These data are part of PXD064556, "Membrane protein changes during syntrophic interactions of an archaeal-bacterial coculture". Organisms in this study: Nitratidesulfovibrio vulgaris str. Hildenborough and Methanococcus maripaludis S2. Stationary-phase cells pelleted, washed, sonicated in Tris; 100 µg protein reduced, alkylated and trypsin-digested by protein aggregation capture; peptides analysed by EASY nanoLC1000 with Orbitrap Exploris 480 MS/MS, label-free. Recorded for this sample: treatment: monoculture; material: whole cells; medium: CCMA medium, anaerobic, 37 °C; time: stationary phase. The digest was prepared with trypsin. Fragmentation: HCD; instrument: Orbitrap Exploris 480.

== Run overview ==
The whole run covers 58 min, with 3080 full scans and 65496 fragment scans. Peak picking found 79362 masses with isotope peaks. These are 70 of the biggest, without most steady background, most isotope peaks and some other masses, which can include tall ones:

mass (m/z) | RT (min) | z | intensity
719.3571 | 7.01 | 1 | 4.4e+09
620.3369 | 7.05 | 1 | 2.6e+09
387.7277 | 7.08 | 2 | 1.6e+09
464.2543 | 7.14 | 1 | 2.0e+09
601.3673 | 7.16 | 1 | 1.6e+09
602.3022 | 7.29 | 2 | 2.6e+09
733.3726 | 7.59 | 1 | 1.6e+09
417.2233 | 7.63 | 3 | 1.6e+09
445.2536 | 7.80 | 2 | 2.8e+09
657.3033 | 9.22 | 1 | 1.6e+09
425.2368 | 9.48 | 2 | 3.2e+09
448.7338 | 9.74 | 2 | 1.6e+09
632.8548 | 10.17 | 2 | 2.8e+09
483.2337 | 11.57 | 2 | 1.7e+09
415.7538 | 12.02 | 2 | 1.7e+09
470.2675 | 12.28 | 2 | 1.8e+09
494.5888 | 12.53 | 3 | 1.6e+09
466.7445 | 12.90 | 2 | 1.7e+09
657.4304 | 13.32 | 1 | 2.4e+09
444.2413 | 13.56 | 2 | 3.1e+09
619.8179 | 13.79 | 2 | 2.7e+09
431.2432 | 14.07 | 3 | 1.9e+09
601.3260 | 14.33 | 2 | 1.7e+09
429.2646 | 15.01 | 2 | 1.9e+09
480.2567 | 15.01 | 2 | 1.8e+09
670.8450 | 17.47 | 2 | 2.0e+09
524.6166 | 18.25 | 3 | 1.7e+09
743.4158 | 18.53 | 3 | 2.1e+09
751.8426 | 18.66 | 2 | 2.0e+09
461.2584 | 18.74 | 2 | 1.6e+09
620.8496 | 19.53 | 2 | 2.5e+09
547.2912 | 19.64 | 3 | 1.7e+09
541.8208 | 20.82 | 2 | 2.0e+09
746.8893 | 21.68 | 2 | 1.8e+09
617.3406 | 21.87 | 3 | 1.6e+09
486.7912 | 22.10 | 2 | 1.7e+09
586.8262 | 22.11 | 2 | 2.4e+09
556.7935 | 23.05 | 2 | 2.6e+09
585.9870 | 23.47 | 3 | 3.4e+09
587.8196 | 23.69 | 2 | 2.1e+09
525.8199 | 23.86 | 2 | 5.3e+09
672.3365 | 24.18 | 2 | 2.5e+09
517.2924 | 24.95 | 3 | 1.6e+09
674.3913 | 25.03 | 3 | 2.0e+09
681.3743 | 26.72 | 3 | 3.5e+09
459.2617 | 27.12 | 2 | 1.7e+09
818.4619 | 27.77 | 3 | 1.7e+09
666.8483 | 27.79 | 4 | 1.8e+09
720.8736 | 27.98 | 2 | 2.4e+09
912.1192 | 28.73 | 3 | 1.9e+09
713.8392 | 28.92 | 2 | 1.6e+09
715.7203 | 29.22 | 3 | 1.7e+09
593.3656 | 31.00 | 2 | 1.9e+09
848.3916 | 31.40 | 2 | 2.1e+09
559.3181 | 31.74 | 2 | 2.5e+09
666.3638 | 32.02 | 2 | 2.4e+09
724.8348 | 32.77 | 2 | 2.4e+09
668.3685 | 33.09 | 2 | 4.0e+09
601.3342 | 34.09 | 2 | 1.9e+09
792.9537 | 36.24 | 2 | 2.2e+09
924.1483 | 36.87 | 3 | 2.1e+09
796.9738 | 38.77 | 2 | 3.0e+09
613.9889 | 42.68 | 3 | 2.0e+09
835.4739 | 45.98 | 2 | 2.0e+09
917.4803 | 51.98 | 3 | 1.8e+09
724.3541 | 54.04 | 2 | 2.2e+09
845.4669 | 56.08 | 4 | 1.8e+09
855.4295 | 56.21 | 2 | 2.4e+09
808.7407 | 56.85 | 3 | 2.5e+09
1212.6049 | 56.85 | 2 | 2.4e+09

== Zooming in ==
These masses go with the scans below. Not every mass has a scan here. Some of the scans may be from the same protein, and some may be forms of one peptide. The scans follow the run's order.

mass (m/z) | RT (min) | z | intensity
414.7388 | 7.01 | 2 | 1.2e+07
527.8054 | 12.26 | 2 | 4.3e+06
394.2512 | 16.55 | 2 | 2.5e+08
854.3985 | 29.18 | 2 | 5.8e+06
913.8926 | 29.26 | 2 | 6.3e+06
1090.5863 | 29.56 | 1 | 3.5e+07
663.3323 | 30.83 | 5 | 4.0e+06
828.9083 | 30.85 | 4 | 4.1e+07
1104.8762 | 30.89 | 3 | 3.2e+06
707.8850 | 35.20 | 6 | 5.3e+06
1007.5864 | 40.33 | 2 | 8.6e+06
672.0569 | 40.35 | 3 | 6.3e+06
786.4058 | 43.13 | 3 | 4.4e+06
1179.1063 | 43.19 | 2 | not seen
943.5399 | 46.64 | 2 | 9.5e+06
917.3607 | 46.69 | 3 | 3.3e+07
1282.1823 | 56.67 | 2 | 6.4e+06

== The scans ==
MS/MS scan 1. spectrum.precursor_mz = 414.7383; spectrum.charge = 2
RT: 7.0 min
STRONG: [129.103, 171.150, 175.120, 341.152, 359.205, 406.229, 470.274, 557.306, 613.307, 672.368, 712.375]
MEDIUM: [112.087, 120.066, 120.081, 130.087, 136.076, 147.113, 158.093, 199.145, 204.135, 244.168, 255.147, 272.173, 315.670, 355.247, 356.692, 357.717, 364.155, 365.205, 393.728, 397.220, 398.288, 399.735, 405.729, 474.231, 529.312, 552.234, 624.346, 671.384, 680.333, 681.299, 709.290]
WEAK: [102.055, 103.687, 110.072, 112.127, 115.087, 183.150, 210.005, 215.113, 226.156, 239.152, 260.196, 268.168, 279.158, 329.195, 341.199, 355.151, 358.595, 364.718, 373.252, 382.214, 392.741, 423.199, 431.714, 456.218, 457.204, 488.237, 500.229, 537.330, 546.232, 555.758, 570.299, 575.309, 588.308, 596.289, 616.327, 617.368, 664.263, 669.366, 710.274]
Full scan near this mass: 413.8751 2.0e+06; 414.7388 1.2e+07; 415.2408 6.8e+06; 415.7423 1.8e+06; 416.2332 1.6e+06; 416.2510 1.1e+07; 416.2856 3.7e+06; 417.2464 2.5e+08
Matched peaks: 175.120 y(1), 272.173 y(2), 359.205 y(3), 474.231 y(4), 315.670 y(5)++, 365.205 y(6)++, 199.145 b(2), 355.247 b(3), 470.274 b(4), 557.306 b(5), 279.158 b(5)++, 158.093 y(1)-NH3, 255.147 y(2)-NH3, 456.218 y(4)-H2O, 457.204 y(4)-NH3, 613.307 y(5)-NH3, 712.375 y(6)-NH3, 356.692 y(6)-NH3++, 171.150 a(2), 529.312 a(5), 406.229 precursor-NH3++, 112.087 immonium R-NH3
Candidate: VVRDSPR - 0.99

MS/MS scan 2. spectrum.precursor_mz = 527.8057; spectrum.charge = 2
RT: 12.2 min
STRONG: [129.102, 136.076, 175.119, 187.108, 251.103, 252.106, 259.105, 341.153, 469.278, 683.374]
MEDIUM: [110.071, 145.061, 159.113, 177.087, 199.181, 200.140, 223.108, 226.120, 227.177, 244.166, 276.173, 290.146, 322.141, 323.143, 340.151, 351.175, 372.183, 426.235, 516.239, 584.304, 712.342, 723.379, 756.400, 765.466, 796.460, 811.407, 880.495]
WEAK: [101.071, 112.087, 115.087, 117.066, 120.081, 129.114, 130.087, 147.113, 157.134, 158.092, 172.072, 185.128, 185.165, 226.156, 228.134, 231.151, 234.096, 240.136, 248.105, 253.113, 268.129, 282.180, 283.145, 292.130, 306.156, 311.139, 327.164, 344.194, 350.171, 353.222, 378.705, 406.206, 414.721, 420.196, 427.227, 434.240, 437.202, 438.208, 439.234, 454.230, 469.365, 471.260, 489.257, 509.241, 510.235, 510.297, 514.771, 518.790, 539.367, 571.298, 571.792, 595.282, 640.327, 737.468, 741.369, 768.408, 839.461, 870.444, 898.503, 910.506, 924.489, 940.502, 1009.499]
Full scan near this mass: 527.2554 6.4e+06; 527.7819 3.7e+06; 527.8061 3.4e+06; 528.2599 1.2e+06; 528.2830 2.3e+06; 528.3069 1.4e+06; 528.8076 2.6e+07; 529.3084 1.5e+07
Matched peaks: 175.119 y(1), 290.146 y(2), 516.239 y(4), 414.721 y(7)++, 471.260 y(8)++, 227.177 b(2), 539.367 b(5), 765.466 b(7), 880.495 b(8), 158.092 y(1)-NH3, 712.342 y(6)-NH3, 811.407 y(7)-NH3, 406.206 y(7)-NH3++, 924.489 y(8)-NH3, 199.181 a(2), 737.468 a(7), 518.790 precursor-H2O++, 112.087 immonium R-NH3, 129.114 immonium R
Candidate: LLVGRPEDR - 0.95
Further peaks fit a co-eluting peptide: SGNLVDPQPK, charge 2, m/z 527.78; its peaks: 145.061 b(2), 147.113 y(1), 244.166 y(2), 259.105 b(3), 469.278 y(4), 584.304 y(5), 683.374 y(6), 796.460 y(7), 910.506 y(8)

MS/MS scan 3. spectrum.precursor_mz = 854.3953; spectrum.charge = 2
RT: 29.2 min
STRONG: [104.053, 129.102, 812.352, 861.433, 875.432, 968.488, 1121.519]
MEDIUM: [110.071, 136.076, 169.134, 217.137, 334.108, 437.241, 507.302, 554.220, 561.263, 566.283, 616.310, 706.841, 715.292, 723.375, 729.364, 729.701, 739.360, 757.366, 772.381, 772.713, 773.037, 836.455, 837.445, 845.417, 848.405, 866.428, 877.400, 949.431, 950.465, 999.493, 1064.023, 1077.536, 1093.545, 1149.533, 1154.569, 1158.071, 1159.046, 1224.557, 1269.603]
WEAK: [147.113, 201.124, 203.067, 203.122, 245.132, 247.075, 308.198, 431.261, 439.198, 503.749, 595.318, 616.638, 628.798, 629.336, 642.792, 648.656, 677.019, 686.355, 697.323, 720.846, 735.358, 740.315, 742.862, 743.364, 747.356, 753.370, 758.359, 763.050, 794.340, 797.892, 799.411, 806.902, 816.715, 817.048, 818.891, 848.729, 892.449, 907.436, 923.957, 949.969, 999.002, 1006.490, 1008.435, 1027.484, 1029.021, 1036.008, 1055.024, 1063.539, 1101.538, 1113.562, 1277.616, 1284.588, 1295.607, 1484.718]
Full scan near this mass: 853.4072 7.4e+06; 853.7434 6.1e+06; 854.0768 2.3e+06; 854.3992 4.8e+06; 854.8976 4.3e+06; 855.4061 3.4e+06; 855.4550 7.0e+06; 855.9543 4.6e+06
Matched peaks: 758.359 y(6), 968.488 y(8), 1154.569 y(9), 1269.603 y(10), 747.356 y(12)++, 439.198 b(4), 554.220 b(5), 740.315 b(6), 950.465 y(8)-H2O, 104.053 immonium M, 110.071 immonium H, 136.076 immonium Y
Candidate: VDSHDWPLSTTMYR - 0.90

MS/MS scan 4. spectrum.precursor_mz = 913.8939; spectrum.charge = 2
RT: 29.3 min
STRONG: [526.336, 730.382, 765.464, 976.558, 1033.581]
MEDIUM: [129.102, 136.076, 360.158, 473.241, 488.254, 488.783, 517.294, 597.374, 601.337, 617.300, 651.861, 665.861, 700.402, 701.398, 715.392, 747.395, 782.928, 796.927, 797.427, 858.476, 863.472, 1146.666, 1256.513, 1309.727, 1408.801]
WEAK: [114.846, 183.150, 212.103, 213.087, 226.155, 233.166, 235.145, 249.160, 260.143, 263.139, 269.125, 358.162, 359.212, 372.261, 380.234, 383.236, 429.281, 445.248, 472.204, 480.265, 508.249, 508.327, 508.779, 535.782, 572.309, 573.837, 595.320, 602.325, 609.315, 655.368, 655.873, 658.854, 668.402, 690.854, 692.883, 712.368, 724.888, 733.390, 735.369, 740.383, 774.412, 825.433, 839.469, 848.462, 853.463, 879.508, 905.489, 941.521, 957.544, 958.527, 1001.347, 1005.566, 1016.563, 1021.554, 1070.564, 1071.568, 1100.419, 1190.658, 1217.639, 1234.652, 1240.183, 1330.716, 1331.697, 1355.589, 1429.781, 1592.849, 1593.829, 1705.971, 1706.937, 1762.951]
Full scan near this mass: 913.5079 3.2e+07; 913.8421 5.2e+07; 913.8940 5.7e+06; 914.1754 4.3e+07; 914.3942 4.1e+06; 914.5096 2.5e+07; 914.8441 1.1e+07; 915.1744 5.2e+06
Matched peaks: no assignments
Candidate: unknown
A peptide near this m/z would explain some peaks: KMVEEIKPDFIVYIGPNPAAPGPKK, charge 3, m/z 913.51; its peaks: 260.143 b(2), 359.212 b(3), 372.261 y(3), 429.281 y(4), 488.254 b(4), 526.336 y(5), 597.374 y(6), 617.300 b(5), 730.382 b(6), 765.464 y(8), 858.476 b(7), 879.508 y(9), 976.558 y(10), 1033.581 y(11), 1146.666 y(12), 1309.727 y(13), 1330.716 b(11), 1408.801 y(14), 1429.781 b(12), 1592.849 b(13), 1762.951 b(15)

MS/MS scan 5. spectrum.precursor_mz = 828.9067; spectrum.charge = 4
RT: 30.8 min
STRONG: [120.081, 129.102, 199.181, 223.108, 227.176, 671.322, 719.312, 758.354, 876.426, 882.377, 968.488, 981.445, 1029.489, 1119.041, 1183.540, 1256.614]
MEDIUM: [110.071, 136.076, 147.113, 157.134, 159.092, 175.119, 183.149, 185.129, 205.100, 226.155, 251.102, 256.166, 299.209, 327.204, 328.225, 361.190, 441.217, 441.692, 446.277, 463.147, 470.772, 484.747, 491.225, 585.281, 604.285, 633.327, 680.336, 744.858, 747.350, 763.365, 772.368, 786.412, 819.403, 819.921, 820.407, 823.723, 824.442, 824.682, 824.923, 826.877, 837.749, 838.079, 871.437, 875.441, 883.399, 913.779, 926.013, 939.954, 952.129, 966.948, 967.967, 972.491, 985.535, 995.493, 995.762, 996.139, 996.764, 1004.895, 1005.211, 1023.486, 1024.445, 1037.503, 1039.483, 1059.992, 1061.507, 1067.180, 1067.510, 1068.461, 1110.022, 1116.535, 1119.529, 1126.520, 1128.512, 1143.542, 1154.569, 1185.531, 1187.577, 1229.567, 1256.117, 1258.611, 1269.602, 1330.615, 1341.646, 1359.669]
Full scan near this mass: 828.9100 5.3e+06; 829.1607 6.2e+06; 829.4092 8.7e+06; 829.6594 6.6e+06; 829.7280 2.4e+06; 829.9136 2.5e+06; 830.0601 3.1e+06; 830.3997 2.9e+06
Relative to scan 3, this peptide measures about 1604.82 Da heavier. The peaks in common include that scan's y(6), y(8), y(9), y(10) and y(12)++.
Matched peaks: 175.119 y(1), 671.322 y(5), 758.354 y(6), 871.437 y(7), 968.488 y(8), 484.747 y(8)++, 1154.569 y(9), 1269.602 y(10), 747.350 y(12)++, 1037.503 y(17)++, 1143.542 y(19)++, 1256.117 y(21)++, 837.749 y(21)+++, 875.441 y(22)+++, 913.779 y(23)+++, 952.129 y(24)+++, 1029.489 y(26)+++, 772.368 y(26)++++, 1067.180 y(27)+++, 227.176 b(2), 328.225 b(3), 1359.669 b(12)-NH3, 680.336 b(12)-NH3++, 199.181 a(2), 110.071 immonium H, 136.076 immonium Y, 159.092 immonium W, 838.079 y(21)+++ isotope, 1067.510 y(27)+++ isotope, 1256.614 y(21)++ isotope
Candidate: ILTMDDLPKPDHTKVDSHDWPLSTTMYR - 0.99
Further peaks fit a co-eluting peptide: SYTEQLLHGSAATFVYDYHER, charge 3, m/z 829.73; its peaks: 251.102 b(2), 604.285 y(4), 719.312 y(5), 882.377 y(6), 981.445 y(7), 1116.535 b(10), 1128.512 y(8), 1187.577 b(11), 1229.567 y(9), 1258.611 b(12)

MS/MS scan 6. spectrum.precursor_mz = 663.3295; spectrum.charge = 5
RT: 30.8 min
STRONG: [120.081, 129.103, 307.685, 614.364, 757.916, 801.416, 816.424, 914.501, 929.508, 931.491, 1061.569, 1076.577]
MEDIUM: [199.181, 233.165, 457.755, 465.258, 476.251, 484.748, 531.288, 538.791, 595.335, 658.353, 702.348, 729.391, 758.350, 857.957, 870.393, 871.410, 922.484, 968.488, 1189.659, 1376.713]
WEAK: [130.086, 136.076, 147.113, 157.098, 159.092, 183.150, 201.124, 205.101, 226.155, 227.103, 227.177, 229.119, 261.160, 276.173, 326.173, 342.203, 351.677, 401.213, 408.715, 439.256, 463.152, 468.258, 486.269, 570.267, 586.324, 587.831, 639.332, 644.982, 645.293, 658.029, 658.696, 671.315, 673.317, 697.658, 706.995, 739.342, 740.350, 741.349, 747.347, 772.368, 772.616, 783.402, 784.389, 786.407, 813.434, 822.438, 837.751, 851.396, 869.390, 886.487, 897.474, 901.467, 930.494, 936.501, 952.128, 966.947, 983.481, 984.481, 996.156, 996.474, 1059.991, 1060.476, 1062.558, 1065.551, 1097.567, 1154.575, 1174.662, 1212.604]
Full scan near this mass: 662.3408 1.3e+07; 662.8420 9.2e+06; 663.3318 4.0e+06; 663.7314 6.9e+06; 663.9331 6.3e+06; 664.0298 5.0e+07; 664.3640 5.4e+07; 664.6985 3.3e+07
Same neutral mass as scan 5, in a different charge state and at about the same time. Shared peaks include scan 5's y(5), y(6), y(8), y(8)++, y(9), y(12)++, y(21)+++ and y(24)+++.
Matched peaks: 570.267 y(4), 671.315 y(5), 758.350 y(6), 968.488 y(8), 484.748 y(8)++, 1154.575 y(9), 747.347 y(12)++, 837.751 y(21)+++, 952.128 y(24)+++, 227.177 b(2), 1376.713 b(12), 740.350 y(6)-H2O, 784.389 b(7)-H2O, 901.467 b(16)-H2O++, 1212.604 b(21)-H2O++, 199.181 a(2), 136.076 immonium Y, 159.092 immonium W
Candidate: ILTMDDLPKPDHTKVDSHDWPLSTTMYR - 0.90
Further peaks fit a co-eluting peptide: KFAEPEVLFLSDPRVDK, charge 3, m/z 664.03; its peaks: 147.113 y(1), 276.173 b(2), 476.251 b(4), 614.364 y(5), 702.348 b(6), 729.391 y(6), 801.416 b(7), 816.424 y(7), 914.501 b(8), 929.508 y(8), 1061.569 b(9), 1076.577 y(9), 1174.662 b(10), 1189.659 y(10)

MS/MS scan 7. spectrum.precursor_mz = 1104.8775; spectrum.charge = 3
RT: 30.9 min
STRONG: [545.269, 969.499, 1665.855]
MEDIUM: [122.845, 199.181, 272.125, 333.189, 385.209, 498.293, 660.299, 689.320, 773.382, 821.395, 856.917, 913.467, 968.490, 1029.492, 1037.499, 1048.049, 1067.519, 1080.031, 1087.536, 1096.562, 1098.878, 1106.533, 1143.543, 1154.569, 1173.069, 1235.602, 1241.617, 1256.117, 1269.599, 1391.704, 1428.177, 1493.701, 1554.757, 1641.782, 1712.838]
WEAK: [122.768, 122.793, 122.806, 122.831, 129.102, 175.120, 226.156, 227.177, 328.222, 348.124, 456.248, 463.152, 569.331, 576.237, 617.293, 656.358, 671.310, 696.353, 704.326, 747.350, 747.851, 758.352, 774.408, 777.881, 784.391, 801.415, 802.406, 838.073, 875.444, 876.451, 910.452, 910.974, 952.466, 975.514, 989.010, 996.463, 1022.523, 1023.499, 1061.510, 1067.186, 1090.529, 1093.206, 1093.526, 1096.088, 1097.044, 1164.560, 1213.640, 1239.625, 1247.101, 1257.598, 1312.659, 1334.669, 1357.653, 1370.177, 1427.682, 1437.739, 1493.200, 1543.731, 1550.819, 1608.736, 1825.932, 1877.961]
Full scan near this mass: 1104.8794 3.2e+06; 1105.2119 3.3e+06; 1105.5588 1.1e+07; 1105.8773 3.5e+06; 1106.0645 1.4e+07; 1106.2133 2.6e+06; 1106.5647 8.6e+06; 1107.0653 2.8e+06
Same neutral mass as scan 6, at another charge and at about the same time. Recurring here: that scan's b(2), y(6), y(8), y(9) and y(12)++.
Matched peaks: 175.120 y(1), 758.352 y(6), 968.490 y(8), 1154.569 y(9), 1269.599 y(10), 1493.701 y(12), 747.350 y(12)++, 1608.736 y(13), 1037.499 y(17)++, 1143.543 y(19)++, 1256.117 y(21)++, 1312.659 y(22)++, 1370.177 y(23)++, 1427.682 y(24)++, 1493.200 y(25)++, 1543.731 y(26)++, 1029.492 y(26)+++, 1067.186 y(27)+++, 227.177 b(2), 328.222 b(3), 689.320 b(6), 802.406 b(7), 1239.625 b(11), 1022.523 b(18)++, 1080.031 b(19)++, 1173.069 b(20)++, 1247.101 y(21)-H2O++, 784.391 b(7)-H2O, 1164.560 b(20)-NH3++, 199.181 a(2), 774.408 a(7), 1098.878 precursor-H2O+++, 348.124 internal-TMD, 463.152 internal-TMDD, 747.851 y(12)++ isotope, 1067.519 y(27)+++ isotope, 1428.177 y(24)++ isotope
Candidate: ILTMDDLPKPDHTKVDSHDWPLSTTMYR - 0.99
Further peaks fit a co-eluting peptide: DGVILASYGVEHPVLDPDTGR, charge 2, m/z 1105.56; its peaks: 272.125 b(3), 333.189 y(3), 385.209 b(4), 498.293 b(5), 545.269 y(5), 569.331 b(6), 660.299 y(6), 773.382 y(7), 876.451 b(9), 969.499 y(9), 975.514 b(10), 1235.602 y(11), 1241.617 b(12), 1334.669 y(12), 1391.704 y(13), 1437.739 b(14), 1550.819 b(15), 1554.757 y(14), 1665.855 b(16), 1712.838 y(16)

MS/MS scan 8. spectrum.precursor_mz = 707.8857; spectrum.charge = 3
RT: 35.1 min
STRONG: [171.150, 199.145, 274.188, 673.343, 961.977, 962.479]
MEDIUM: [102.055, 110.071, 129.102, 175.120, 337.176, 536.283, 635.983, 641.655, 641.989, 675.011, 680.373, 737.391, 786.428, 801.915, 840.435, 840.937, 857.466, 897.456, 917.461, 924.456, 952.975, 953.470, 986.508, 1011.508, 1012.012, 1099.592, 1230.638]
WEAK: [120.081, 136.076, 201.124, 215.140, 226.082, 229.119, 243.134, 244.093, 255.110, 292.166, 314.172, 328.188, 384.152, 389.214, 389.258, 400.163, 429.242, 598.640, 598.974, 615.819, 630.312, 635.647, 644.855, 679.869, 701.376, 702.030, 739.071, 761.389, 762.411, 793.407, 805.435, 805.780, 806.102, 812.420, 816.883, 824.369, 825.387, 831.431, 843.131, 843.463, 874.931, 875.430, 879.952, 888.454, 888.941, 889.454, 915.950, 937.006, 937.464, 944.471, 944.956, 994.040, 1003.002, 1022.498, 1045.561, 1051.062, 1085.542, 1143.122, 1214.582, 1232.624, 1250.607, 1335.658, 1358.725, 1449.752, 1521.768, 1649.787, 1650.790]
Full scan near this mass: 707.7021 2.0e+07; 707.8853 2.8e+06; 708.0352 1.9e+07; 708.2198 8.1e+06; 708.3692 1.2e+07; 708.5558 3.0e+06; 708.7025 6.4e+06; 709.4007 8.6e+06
Matched peaks: no assignments
Candidate: no confident match
A peptide near this m/z would explain some peaks: VVENGTYKMLEALHFDVR, charge 3, m/z 707.70; its peaks: 175.120 y(1), 199.145 b(2), 274.188 y(2), 328.188 b(3), 389.214 y(3), 536.283 y(4), 673.343 y(5), 786.428 y(6), 857.466 y(7), 986.508 y(8), 1022.498 b(9), 1099.592 y(9), 1230.638 y(10), 1335.658 b(12), 1358.725 y(11)

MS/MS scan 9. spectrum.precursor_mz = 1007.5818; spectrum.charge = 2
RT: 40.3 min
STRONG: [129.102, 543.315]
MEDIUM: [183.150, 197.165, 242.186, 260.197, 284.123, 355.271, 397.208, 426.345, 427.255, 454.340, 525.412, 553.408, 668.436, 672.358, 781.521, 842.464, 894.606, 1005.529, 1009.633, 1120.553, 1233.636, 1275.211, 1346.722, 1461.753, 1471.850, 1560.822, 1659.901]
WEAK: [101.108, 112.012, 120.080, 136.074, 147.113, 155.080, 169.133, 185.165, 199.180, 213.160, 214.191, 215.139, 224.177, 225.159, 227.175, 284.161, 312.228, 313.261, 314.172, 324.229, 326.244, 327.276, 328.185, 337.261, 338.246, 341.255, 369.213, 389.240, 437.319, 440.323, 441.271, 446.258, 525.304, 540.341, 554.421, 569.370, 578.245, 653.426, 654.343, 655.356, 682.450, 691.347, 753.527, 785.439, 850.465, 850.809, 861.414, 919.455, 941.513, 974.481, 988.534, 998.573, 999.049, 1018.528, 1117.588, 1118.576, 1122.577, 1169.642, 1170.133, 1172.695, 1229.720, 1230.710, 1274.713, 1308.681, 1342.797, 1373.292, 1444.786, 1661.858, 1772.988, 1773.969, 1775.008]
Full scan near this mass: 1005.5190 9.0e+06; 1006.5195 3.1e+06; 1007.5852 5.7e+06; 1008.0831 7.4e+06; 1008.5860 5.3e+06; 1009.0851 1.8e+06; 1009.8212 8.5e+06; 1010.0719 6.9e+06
Matched peaks: 147.113 y(1), 260.197 y(2), 389.240 y(3), 446.258 y(4), 543.315 y(5), 672.358 y(6), 785.439 y(7), 842.464 y(8), 1005.529 y(9), 1120.553 y(10), 1233.636 y(11), 1346.722 y(12), 1461.753 y(13), 1560.822 y(14), 1659.901 y(15), 1772.988 y(16), 242.186 b(2), 355.271 b(3), 454.340 b(4), 553.408 b(5), 668.436 b(6), 781.521 b(7), 894.606 b(8), 1009.633 b(9), 1172.695 b(10), 1229.720 b(11), 1342.797 b(12), 1471.850 b(13), 129.102 y(1)-H2O, 525.304 y(5)-H2O, 654.343 y(6)-H2O, 224.177 b(2)-H2O, 225.159 b(2)-NH3, 337.261 b(3)-H2O, 338.246 b(3)-NH3, 101.108 a(1), 214.191 a(2), 327.276 a(3), 426.345 a(4), 525.412 a(5), 753.527 a(7), 998.573 precursor-H2O++, 155.080 internal-PG, 185.165 internal-IV-CO, 199.180 internal-II-CO, 213.160 internal-IV, 227.175 internal-II, 284.123 internal-EPG, 312.228 internal-IVV, 314.172 internal-VVD, 326.244 internal-IIV, 328.185 internal-VDI, 397.208 internal-GLEP, 427.255 internal-IVVD, 441.271 internal-VDII, 136.074 immonium Y
Candidate: KIIVVDIIDYGLEPGEIK - 0.99

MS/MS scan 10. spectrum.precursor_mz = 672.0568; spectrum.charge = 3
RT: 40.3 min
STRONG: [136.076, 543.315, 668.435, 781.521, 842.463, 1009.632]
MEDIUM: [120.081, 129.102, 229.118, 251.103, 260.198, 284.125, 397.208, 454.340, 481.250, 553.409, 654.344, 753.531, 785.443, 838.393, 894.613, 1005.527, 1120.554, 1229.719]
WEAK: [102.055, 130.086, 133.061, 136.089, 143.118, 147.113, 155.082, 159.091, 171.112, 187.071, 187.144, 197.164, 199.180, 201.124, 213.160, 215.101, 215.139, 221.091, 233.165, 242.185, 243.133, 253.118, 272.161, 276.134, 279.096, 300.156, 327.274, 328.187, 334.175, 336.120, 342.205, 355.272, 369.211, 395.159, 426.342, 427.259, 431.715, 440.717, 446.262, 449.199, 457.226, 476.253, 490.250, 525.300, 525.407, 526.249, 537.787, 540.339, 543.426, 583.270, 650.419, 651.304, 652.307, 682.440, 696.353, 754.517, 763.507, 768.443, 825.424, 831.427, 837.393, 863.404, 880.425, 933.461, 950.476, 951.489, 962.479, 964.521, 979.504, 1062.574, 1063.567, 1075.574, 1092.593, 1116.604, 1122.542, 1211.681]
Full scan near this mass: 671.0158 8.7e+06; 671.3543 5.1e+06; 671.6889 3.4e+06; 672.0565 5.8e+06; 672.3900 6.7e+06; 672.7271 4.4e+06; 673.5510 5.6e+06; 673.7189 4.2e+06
Same neutral mass as scan 9, at another charge and at about the same time. Recurring here: that scan's y(1), y(2), y(4), y(5), y(7), y(8), y(9) and y(10).
Matched peaks: 147.113 y(1), 260.198 y(2), 446.262 y(4), 543.315 y(5), 272.161 y(5)++, 785.443 y(7), 842.463 y(8), 1005.527 y(9), 1120.554 y(10), 242.185 b(2), 355.272 b(3), 454.340 b(4), 553.409 b(5), 668.435 b(6), 781.521 b(7), 894.613 b(8), 1009.632 b(9), 1229.719 b(11), 129.102 y(1)-H2O, 130.086 y(1)-NH3, 525.300 y(5)-H2O, 654.344 y(6)-H2O, 650.419 b(6)-H2O, 763.507 b(7)-H2O, 327.274 a(3), 426.342 a(4), 143.118 internal-GL-CO, 155.082 internal-PG, 171.112 internal-GL, 187.071 internal-GE, 201.124 internal-DI-CO, 213.160 internal-IV, 215.139 internal-LE-CO, 221.091 internal-YG, 229.118 internal-DI, 243.133 internal-LE, 251.103 internal-DY-CO, 279.096 internal-DY, 284.125 internal-EPG, 300.156 internal-GLE, 328.187 internal-VDI, 334.175 internal-YGL, 336.120 internal-DYG, 342.205 internal-DII, 397.208 internal-GLEP, 427.259 internal-IVVD, 102.055 immonium E, 136.076 immonium Y
Candidate: KIIVVDIIDYGLEPGEIK - 0.99

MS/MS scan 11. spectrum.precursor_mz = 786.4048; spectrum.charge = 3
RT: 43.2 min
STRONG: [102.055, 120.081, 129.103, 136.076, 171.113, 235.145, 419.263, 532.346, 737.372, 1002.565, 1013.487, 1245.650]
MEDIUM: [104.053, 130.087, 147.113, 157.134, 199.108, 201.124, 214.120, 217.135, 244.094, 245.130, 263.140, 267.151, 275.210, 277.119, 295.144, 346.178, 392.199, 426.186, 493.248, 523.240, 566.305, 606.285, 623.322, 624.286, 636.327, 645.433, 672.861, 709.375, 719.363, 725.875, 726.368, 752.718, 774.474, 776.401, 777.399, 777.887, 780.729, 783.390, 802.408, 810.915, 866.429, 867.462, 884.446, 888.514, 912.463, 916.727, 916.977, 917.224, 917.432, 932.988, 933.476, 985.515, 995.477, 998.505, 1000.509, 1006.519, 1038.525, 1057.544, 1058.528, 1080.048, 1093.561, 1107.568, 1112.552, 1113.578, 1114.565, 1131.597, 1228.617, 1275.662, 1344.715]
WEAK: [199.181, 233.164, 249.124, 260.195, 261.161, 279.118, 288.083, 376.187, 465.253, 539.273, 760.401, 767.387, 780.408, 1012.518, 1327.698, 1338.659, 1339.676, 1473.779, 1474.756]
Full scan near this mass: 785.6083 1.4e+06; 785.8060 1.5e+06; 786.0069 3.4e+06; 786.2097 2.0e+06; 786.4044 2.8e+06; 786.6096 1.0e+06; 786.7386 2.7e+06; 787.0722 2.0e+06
Matched peaks: 147.113 y(1), 275.210 y(2), 419.263 y(4), 532.346 y(5), 645.433 y(6), 774.474 y(7), 888.514 y(8), 1002.565 y(9), 1131.597 y(10), 566.305 y(10)++, 1245.650 y(11), 623.322 y(11)++, 1344.715 y(12), 672.861 y(12)++, 1473.779 y(13), 810.915 y(14)++, 867.462 y(15)++, 932.988 y(16)++, 1006.519 y(17)++, 1080.048 y(18)++, 752.718 y(19)+++, 199.108 b(2), 346.178 b(3), 493.248 b(4), 624.286 b(5), 737.372 b(6), 884.446 b(7), 1013.487 b(8), 1112.552 b(9), 129.103 y(1)-H2O, 130.087 y(1)-NH3, 1113.578 y(10)-H2O, 1114.565 y(10)-NH3, 1228.617 y(11)-NH3, 1327.698 y(12)-NH3, 802.408 y(14)-NH3++, 606.285 b(5)-H2O, 719.363 b(6)-H2O, 866.429 b(7)-H2O, 995.477 b(8)-H2O, 171.113 a(2), 465.253 a(4), 709.375 a(6), 780.408 precursor-H2O+++, 780.729 precursor-NH3+++, 214.120 internal-VN, 217.135 internal-PF-CO, 233.164 internal-IF-CO, 244.094 internal-NE, 245.130 internal-PF, 249.124 internal-FE-CO, 261.161 internal-IF, 267.151 internal-FF-CO, 277.119 internal-FE, 279.118 internal-FM, 295.144 internal-FF, 376.187 internal-FEV, 392.199 internal-PFF, 426.186 internal-FFM, 523.240 internal-PFFM, 539.273 internal-FFMI, 636.327 internal-PFFMI, 783.390 internal-PFFMIF, 102.055 immonium E, 104.053 immonium M, 120.081 immonium F
Candidate: TPFFMIFEVNENNEIIGSKK - 0.99

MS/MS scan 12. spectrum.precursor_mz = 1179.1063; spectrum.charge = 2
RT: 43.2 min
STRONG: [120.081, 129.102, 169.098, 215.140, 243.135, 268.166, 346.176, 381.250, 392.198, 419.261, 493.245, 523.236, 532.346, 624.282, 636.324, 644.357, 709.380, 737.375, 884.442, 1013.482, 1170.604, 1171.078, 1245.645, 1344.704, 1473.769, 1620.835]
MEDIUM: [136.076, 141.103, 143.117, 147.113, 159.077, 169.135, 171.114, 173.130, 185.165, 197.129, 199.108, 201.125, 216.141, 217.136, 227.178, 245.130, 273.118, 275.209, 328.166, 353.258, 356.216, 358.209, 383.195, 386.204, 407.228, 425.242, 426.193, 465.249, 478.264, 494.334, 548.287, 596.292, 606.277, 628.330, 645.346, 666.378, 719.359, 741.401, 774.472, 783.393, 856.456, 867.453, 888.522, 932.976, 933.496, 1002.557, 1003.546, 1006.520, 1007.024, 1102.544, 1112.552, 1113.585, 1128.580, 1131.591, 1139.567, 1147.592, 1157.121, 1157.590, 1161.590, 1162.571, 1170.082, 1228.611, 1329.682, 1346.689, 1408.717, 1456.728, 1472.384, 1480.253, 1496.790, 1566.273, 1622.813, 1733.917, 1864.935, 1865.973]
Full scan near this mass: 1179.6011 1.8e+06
Same neutral mass as scan 11, in a different charge state and at about the same time. Recurring here: that scan's y(9), y(10), y(11), y(12), y(13), y(15)++, y(16)++ and y(17)++.
Matched peaks: 147.113 y(1), 275.209 y(2), 419.261 y(4), 532.346 y(5), 774.472 y(7), 888.522 y(8), 1002.557 y(9), 1131.591 y(10), 1245.645 y(11), 1344.704 y(12), 1473.769 y(13), 1620.835 y(14), 1733.917 y(15), 867.453 y(15)++, 1864.935 y(16), 932.976 y(16)++, 1006.520 y(17)++, 1128.580 y(19)++, 199.108 b(2), 346.176 b(3), 493.245 b(4), 624.282 b(5), 737.375 b(6), 884.442 b(7), 1013.482 b(8), 1112.552 b(9), 129.102 y(1)-H2O, 1113.585 y(10)-H2O, 1228.611 y(11)-NH3, 1456.728 y(13)-NH3, 328.166 b(3)-H2O, 606.277 b(5)-H2O, 719.359 b(6)-H2O, 171.114 a(2), 465.249 a(4), 596.292 a(5), 709.380 a(6), 1170.082 precursor-H2O++, 1170.604 precursor-NH3++, 215.140 internal-EI-CO, 217.136 internal-PF-CO, 243.135 internal-EI, 245.130 internal-PF, 356.216 internal-EII, 392.198 internal-PFF, 523.236 internal-PFFM, 636.324 internal-PFFMI, 783.393 internal-PFFMIF, 120.081 immonium F, 1007.024 y(17)++ isotope
Candidate: TPFFMIFEVNENNEIIGSKK - 0.99

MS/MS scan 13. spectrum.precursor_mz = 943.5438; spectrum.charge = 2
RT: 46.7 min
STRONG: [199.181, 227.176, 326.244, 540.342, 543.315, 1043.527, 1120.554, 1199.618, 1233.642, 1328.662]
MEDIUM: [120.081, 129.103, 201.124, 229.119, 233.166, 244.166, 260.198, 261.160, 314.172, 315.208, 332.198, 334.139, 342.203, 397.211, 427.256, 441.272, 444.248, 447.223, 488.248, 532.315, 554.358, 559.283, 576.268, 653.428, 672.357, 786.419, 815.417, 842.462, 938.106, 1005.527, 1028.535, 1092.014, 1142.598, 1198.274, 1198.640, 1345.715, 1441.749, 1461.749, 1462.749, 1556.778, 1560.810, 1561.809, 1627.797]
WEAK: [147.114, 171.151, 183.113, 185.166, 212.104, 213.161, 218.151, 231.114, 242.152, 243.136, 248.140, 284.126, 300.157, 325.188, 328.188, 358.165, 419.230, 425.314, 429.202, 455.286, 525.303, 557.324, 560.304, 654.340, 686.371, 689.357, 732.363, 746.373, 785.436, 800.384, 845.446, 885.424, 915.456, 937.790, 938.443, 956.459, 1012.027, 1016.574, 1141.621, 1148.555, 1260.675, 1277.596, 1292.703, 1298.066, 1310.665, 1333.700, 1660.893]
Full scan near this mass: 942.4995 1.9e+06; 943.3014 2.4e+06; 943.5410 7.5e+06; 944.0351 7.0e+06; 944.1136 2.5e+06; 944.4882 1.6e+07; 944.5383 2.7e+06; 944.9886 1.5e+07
Against scan 10, the neutral mass is about 128.08 Da lighter. Recurring here: that scan's y(1), y(2), y(5), y(7), y(8), y(9) and y(10).
Matched peaks: 147.114 y(1), 260.198 y(2), 543.315 y(5), 672.357 y(6), 785.436 y(7), 842.462 y(8), 1005.527 y(9), 1120.554 y(10), 1233.642 y(11), 1461.749 y(13), 1560.810 y(14), 227.176 b(2), 326.244 b(3), 425.314 b(4), 540.342 b(5), 653.428 b(6), 129.103 y(1)-H2O, 525.303 y(5)-H2O, 654.340 y(6)-H2O, 199.181 a(2), 284.126 internal-EPG, 300.157 internal-GLE, 314.172 internal-VVD, 328.188 internal-VDI, 342.203 internal-DII, 397.211 internal-GLEP, 427.256 internal-IVVD, 441.272 internal-VDII, 1462.749 y(13) isotope, 1561.809 y(14) isotope
Candidate: IIVVDIIDYGLEPGEIK - 0.90
Further peaks fit a co-eluting peptide: IFADLEGVVEEELEAPK, charge 2, m/z 944.49; its peaks: 244.166 y(2), 261.160 b(2), 332.198 b(3), 444.248 y(4), 447.223 b(4), 686.371 y(6), 746.373 b(7), 815.417 y(7), 845.446 b(8), 1043.527 y(9), 1142.598 y(10), 1199.618 y(11), 1328.662 y(12), 1441.749 y(13), 1556.778 y(14)

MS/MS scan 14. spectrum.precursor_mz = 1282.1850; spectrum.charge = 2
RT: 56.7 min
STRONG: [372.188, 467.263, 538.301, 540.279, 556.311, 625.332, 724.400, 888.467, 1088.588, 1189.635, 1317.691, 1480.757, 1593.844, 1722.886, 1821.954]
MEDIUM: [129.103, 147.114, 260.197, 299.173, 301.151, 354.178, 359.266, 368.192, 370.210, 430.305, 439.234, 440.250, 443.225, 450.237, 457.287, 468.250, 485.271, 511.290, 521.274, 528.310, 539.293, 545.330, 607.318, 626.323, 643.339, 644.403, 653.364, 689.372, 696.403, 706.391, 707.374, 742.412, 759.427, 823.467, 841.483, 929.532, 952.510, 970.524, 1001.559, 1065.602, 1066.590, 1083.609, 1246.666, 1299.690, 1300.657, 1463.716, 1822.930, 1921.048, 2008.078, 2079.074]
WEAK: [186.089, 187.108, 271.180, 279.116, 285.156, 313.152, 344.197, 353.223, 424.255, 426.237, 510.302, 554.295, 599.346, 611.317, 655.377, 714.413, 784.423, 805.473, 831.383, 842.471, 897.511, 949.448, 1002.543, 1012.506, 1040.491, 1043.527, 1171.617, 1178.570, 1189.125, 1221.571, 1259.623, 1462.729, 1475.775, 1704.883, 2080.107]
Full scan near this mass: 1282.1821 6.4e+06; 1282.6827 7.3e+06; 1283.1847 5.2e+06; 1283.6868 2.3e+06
Matched peaks: 147.114 y(1), 260.197 y(2), 359.266 y(3), 430.305 y(4), 545.330 y(5), 644.403 y(6), 759.427 y(7), 888.467 y(8), 1001.559 y(9), 1088.588 y(10), 1189.635 y(11), 1317.691 y(12), 1480.757 y(13), 1593.844 y(14), 1722.886 y(15), 1821.954 y(16), 2008.078 y(18), 2079.074 y(19), 1189.125 y(22)++, 187.108 b(2), 301.151 b(3), 372.188 b(4), 485.271 b(5), 556.311 b(6), 643.339 b(7), 742.412 b(8), 841.483 b(9), 970.524 b(10), 1083.609 b(11), 1246.666 b(12), 1475.775 b(14), 129.103 y(1)-H2O, 528.310 y(5)-NH3, 1171.617 y(11)-H2O, 1299.690 y(12)-H2O, 1300.657 y(12)-NH3, 1462.729 y(13)-H2O, 1463.716 y(13)-NH3, 1704.883 y(15)-H2O, 354.178 b(4)-H2O, 467.263 b(5)-H2O, 468.250 b(5)-NH3, 538.301 b(6)-H2O, 625.332 b(7)-H2O, 626.323 b(7)-NH3, 724.400 b(8)-H2O, 823.467 b(9)-H2O, 952.510 b(10)-H2O, 1065.602 b(11)-H2O, 1066.590 b(11)-NH3, 344.197 a(4), 714.413 a(8), 186.089 internal-NA, 285.156 internal-VNA, 299.173 internal-NAL, 370.210 internal-NALA
Candidate: SVNALASVVELYQTSLEDVDAVLK - 0.99

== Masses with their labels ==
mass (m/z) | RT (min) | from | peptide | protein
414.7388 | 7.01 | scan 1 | VVRDSPR | fruD
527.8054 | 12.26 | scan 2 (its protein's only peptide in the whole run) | LLVGRPEDR | rnp1 (rests on one peptide)
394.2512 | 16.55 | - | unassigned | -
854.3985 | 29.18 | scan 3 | VDSHDWPLSTTMYR | fruD
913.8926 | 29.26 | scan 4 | unassigned | -
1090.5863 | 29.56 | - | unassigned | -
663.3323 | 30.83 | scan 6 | ILTMDDLPKPDHTKVDSHDWPLSTTMYR | fruD
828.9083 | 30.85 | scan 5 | ILTMDDLPKPDHTKVDSHDWPLSTTMYR | fruD
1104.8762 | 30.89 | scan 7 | ILTMDDLPKPDHTKVDSHDWPLSTTMYR | fruD
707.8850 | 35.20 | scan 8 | unassigned | -
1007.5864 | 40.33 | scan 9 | KIIVVDIIDYGLEPGEIK | fruD
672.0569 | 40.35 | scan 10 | KIIVVDIIDYGLEPGEIK | fruD
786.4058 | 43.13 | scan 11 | TPFFMIFEVNENNEIIGSKK | Nitrogenase related protein (Q6M026)
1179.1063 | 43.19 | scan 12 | TPFFMIFEVNENNEIIGSKK | Nitrogenase related protein (Q6M026)
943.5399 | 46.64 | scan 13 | IIVVDIIDYGLEPGEIK | fruD
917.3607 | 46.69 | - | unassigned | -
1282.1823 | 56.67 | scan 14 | SVNALASVVELYQTSLEDVDAVLK | Nitrogenase related protein (Q6M026)

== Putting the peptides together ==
- Scans 1, 3, 5, 6, 7, 9, 10 and 13: 5 peptides of Coenzyme F420-reducing hydrogenase delta subunit (fruD, Q6LXG8). These scans cover residues 96-148 of its 196 residues.
- Scans 11, 12 and 14: 2 peptides of Nitrogenase related protein (MMP0447, Q6M026). These scans cover residues 20-39 and 85-108 of its 119 residues.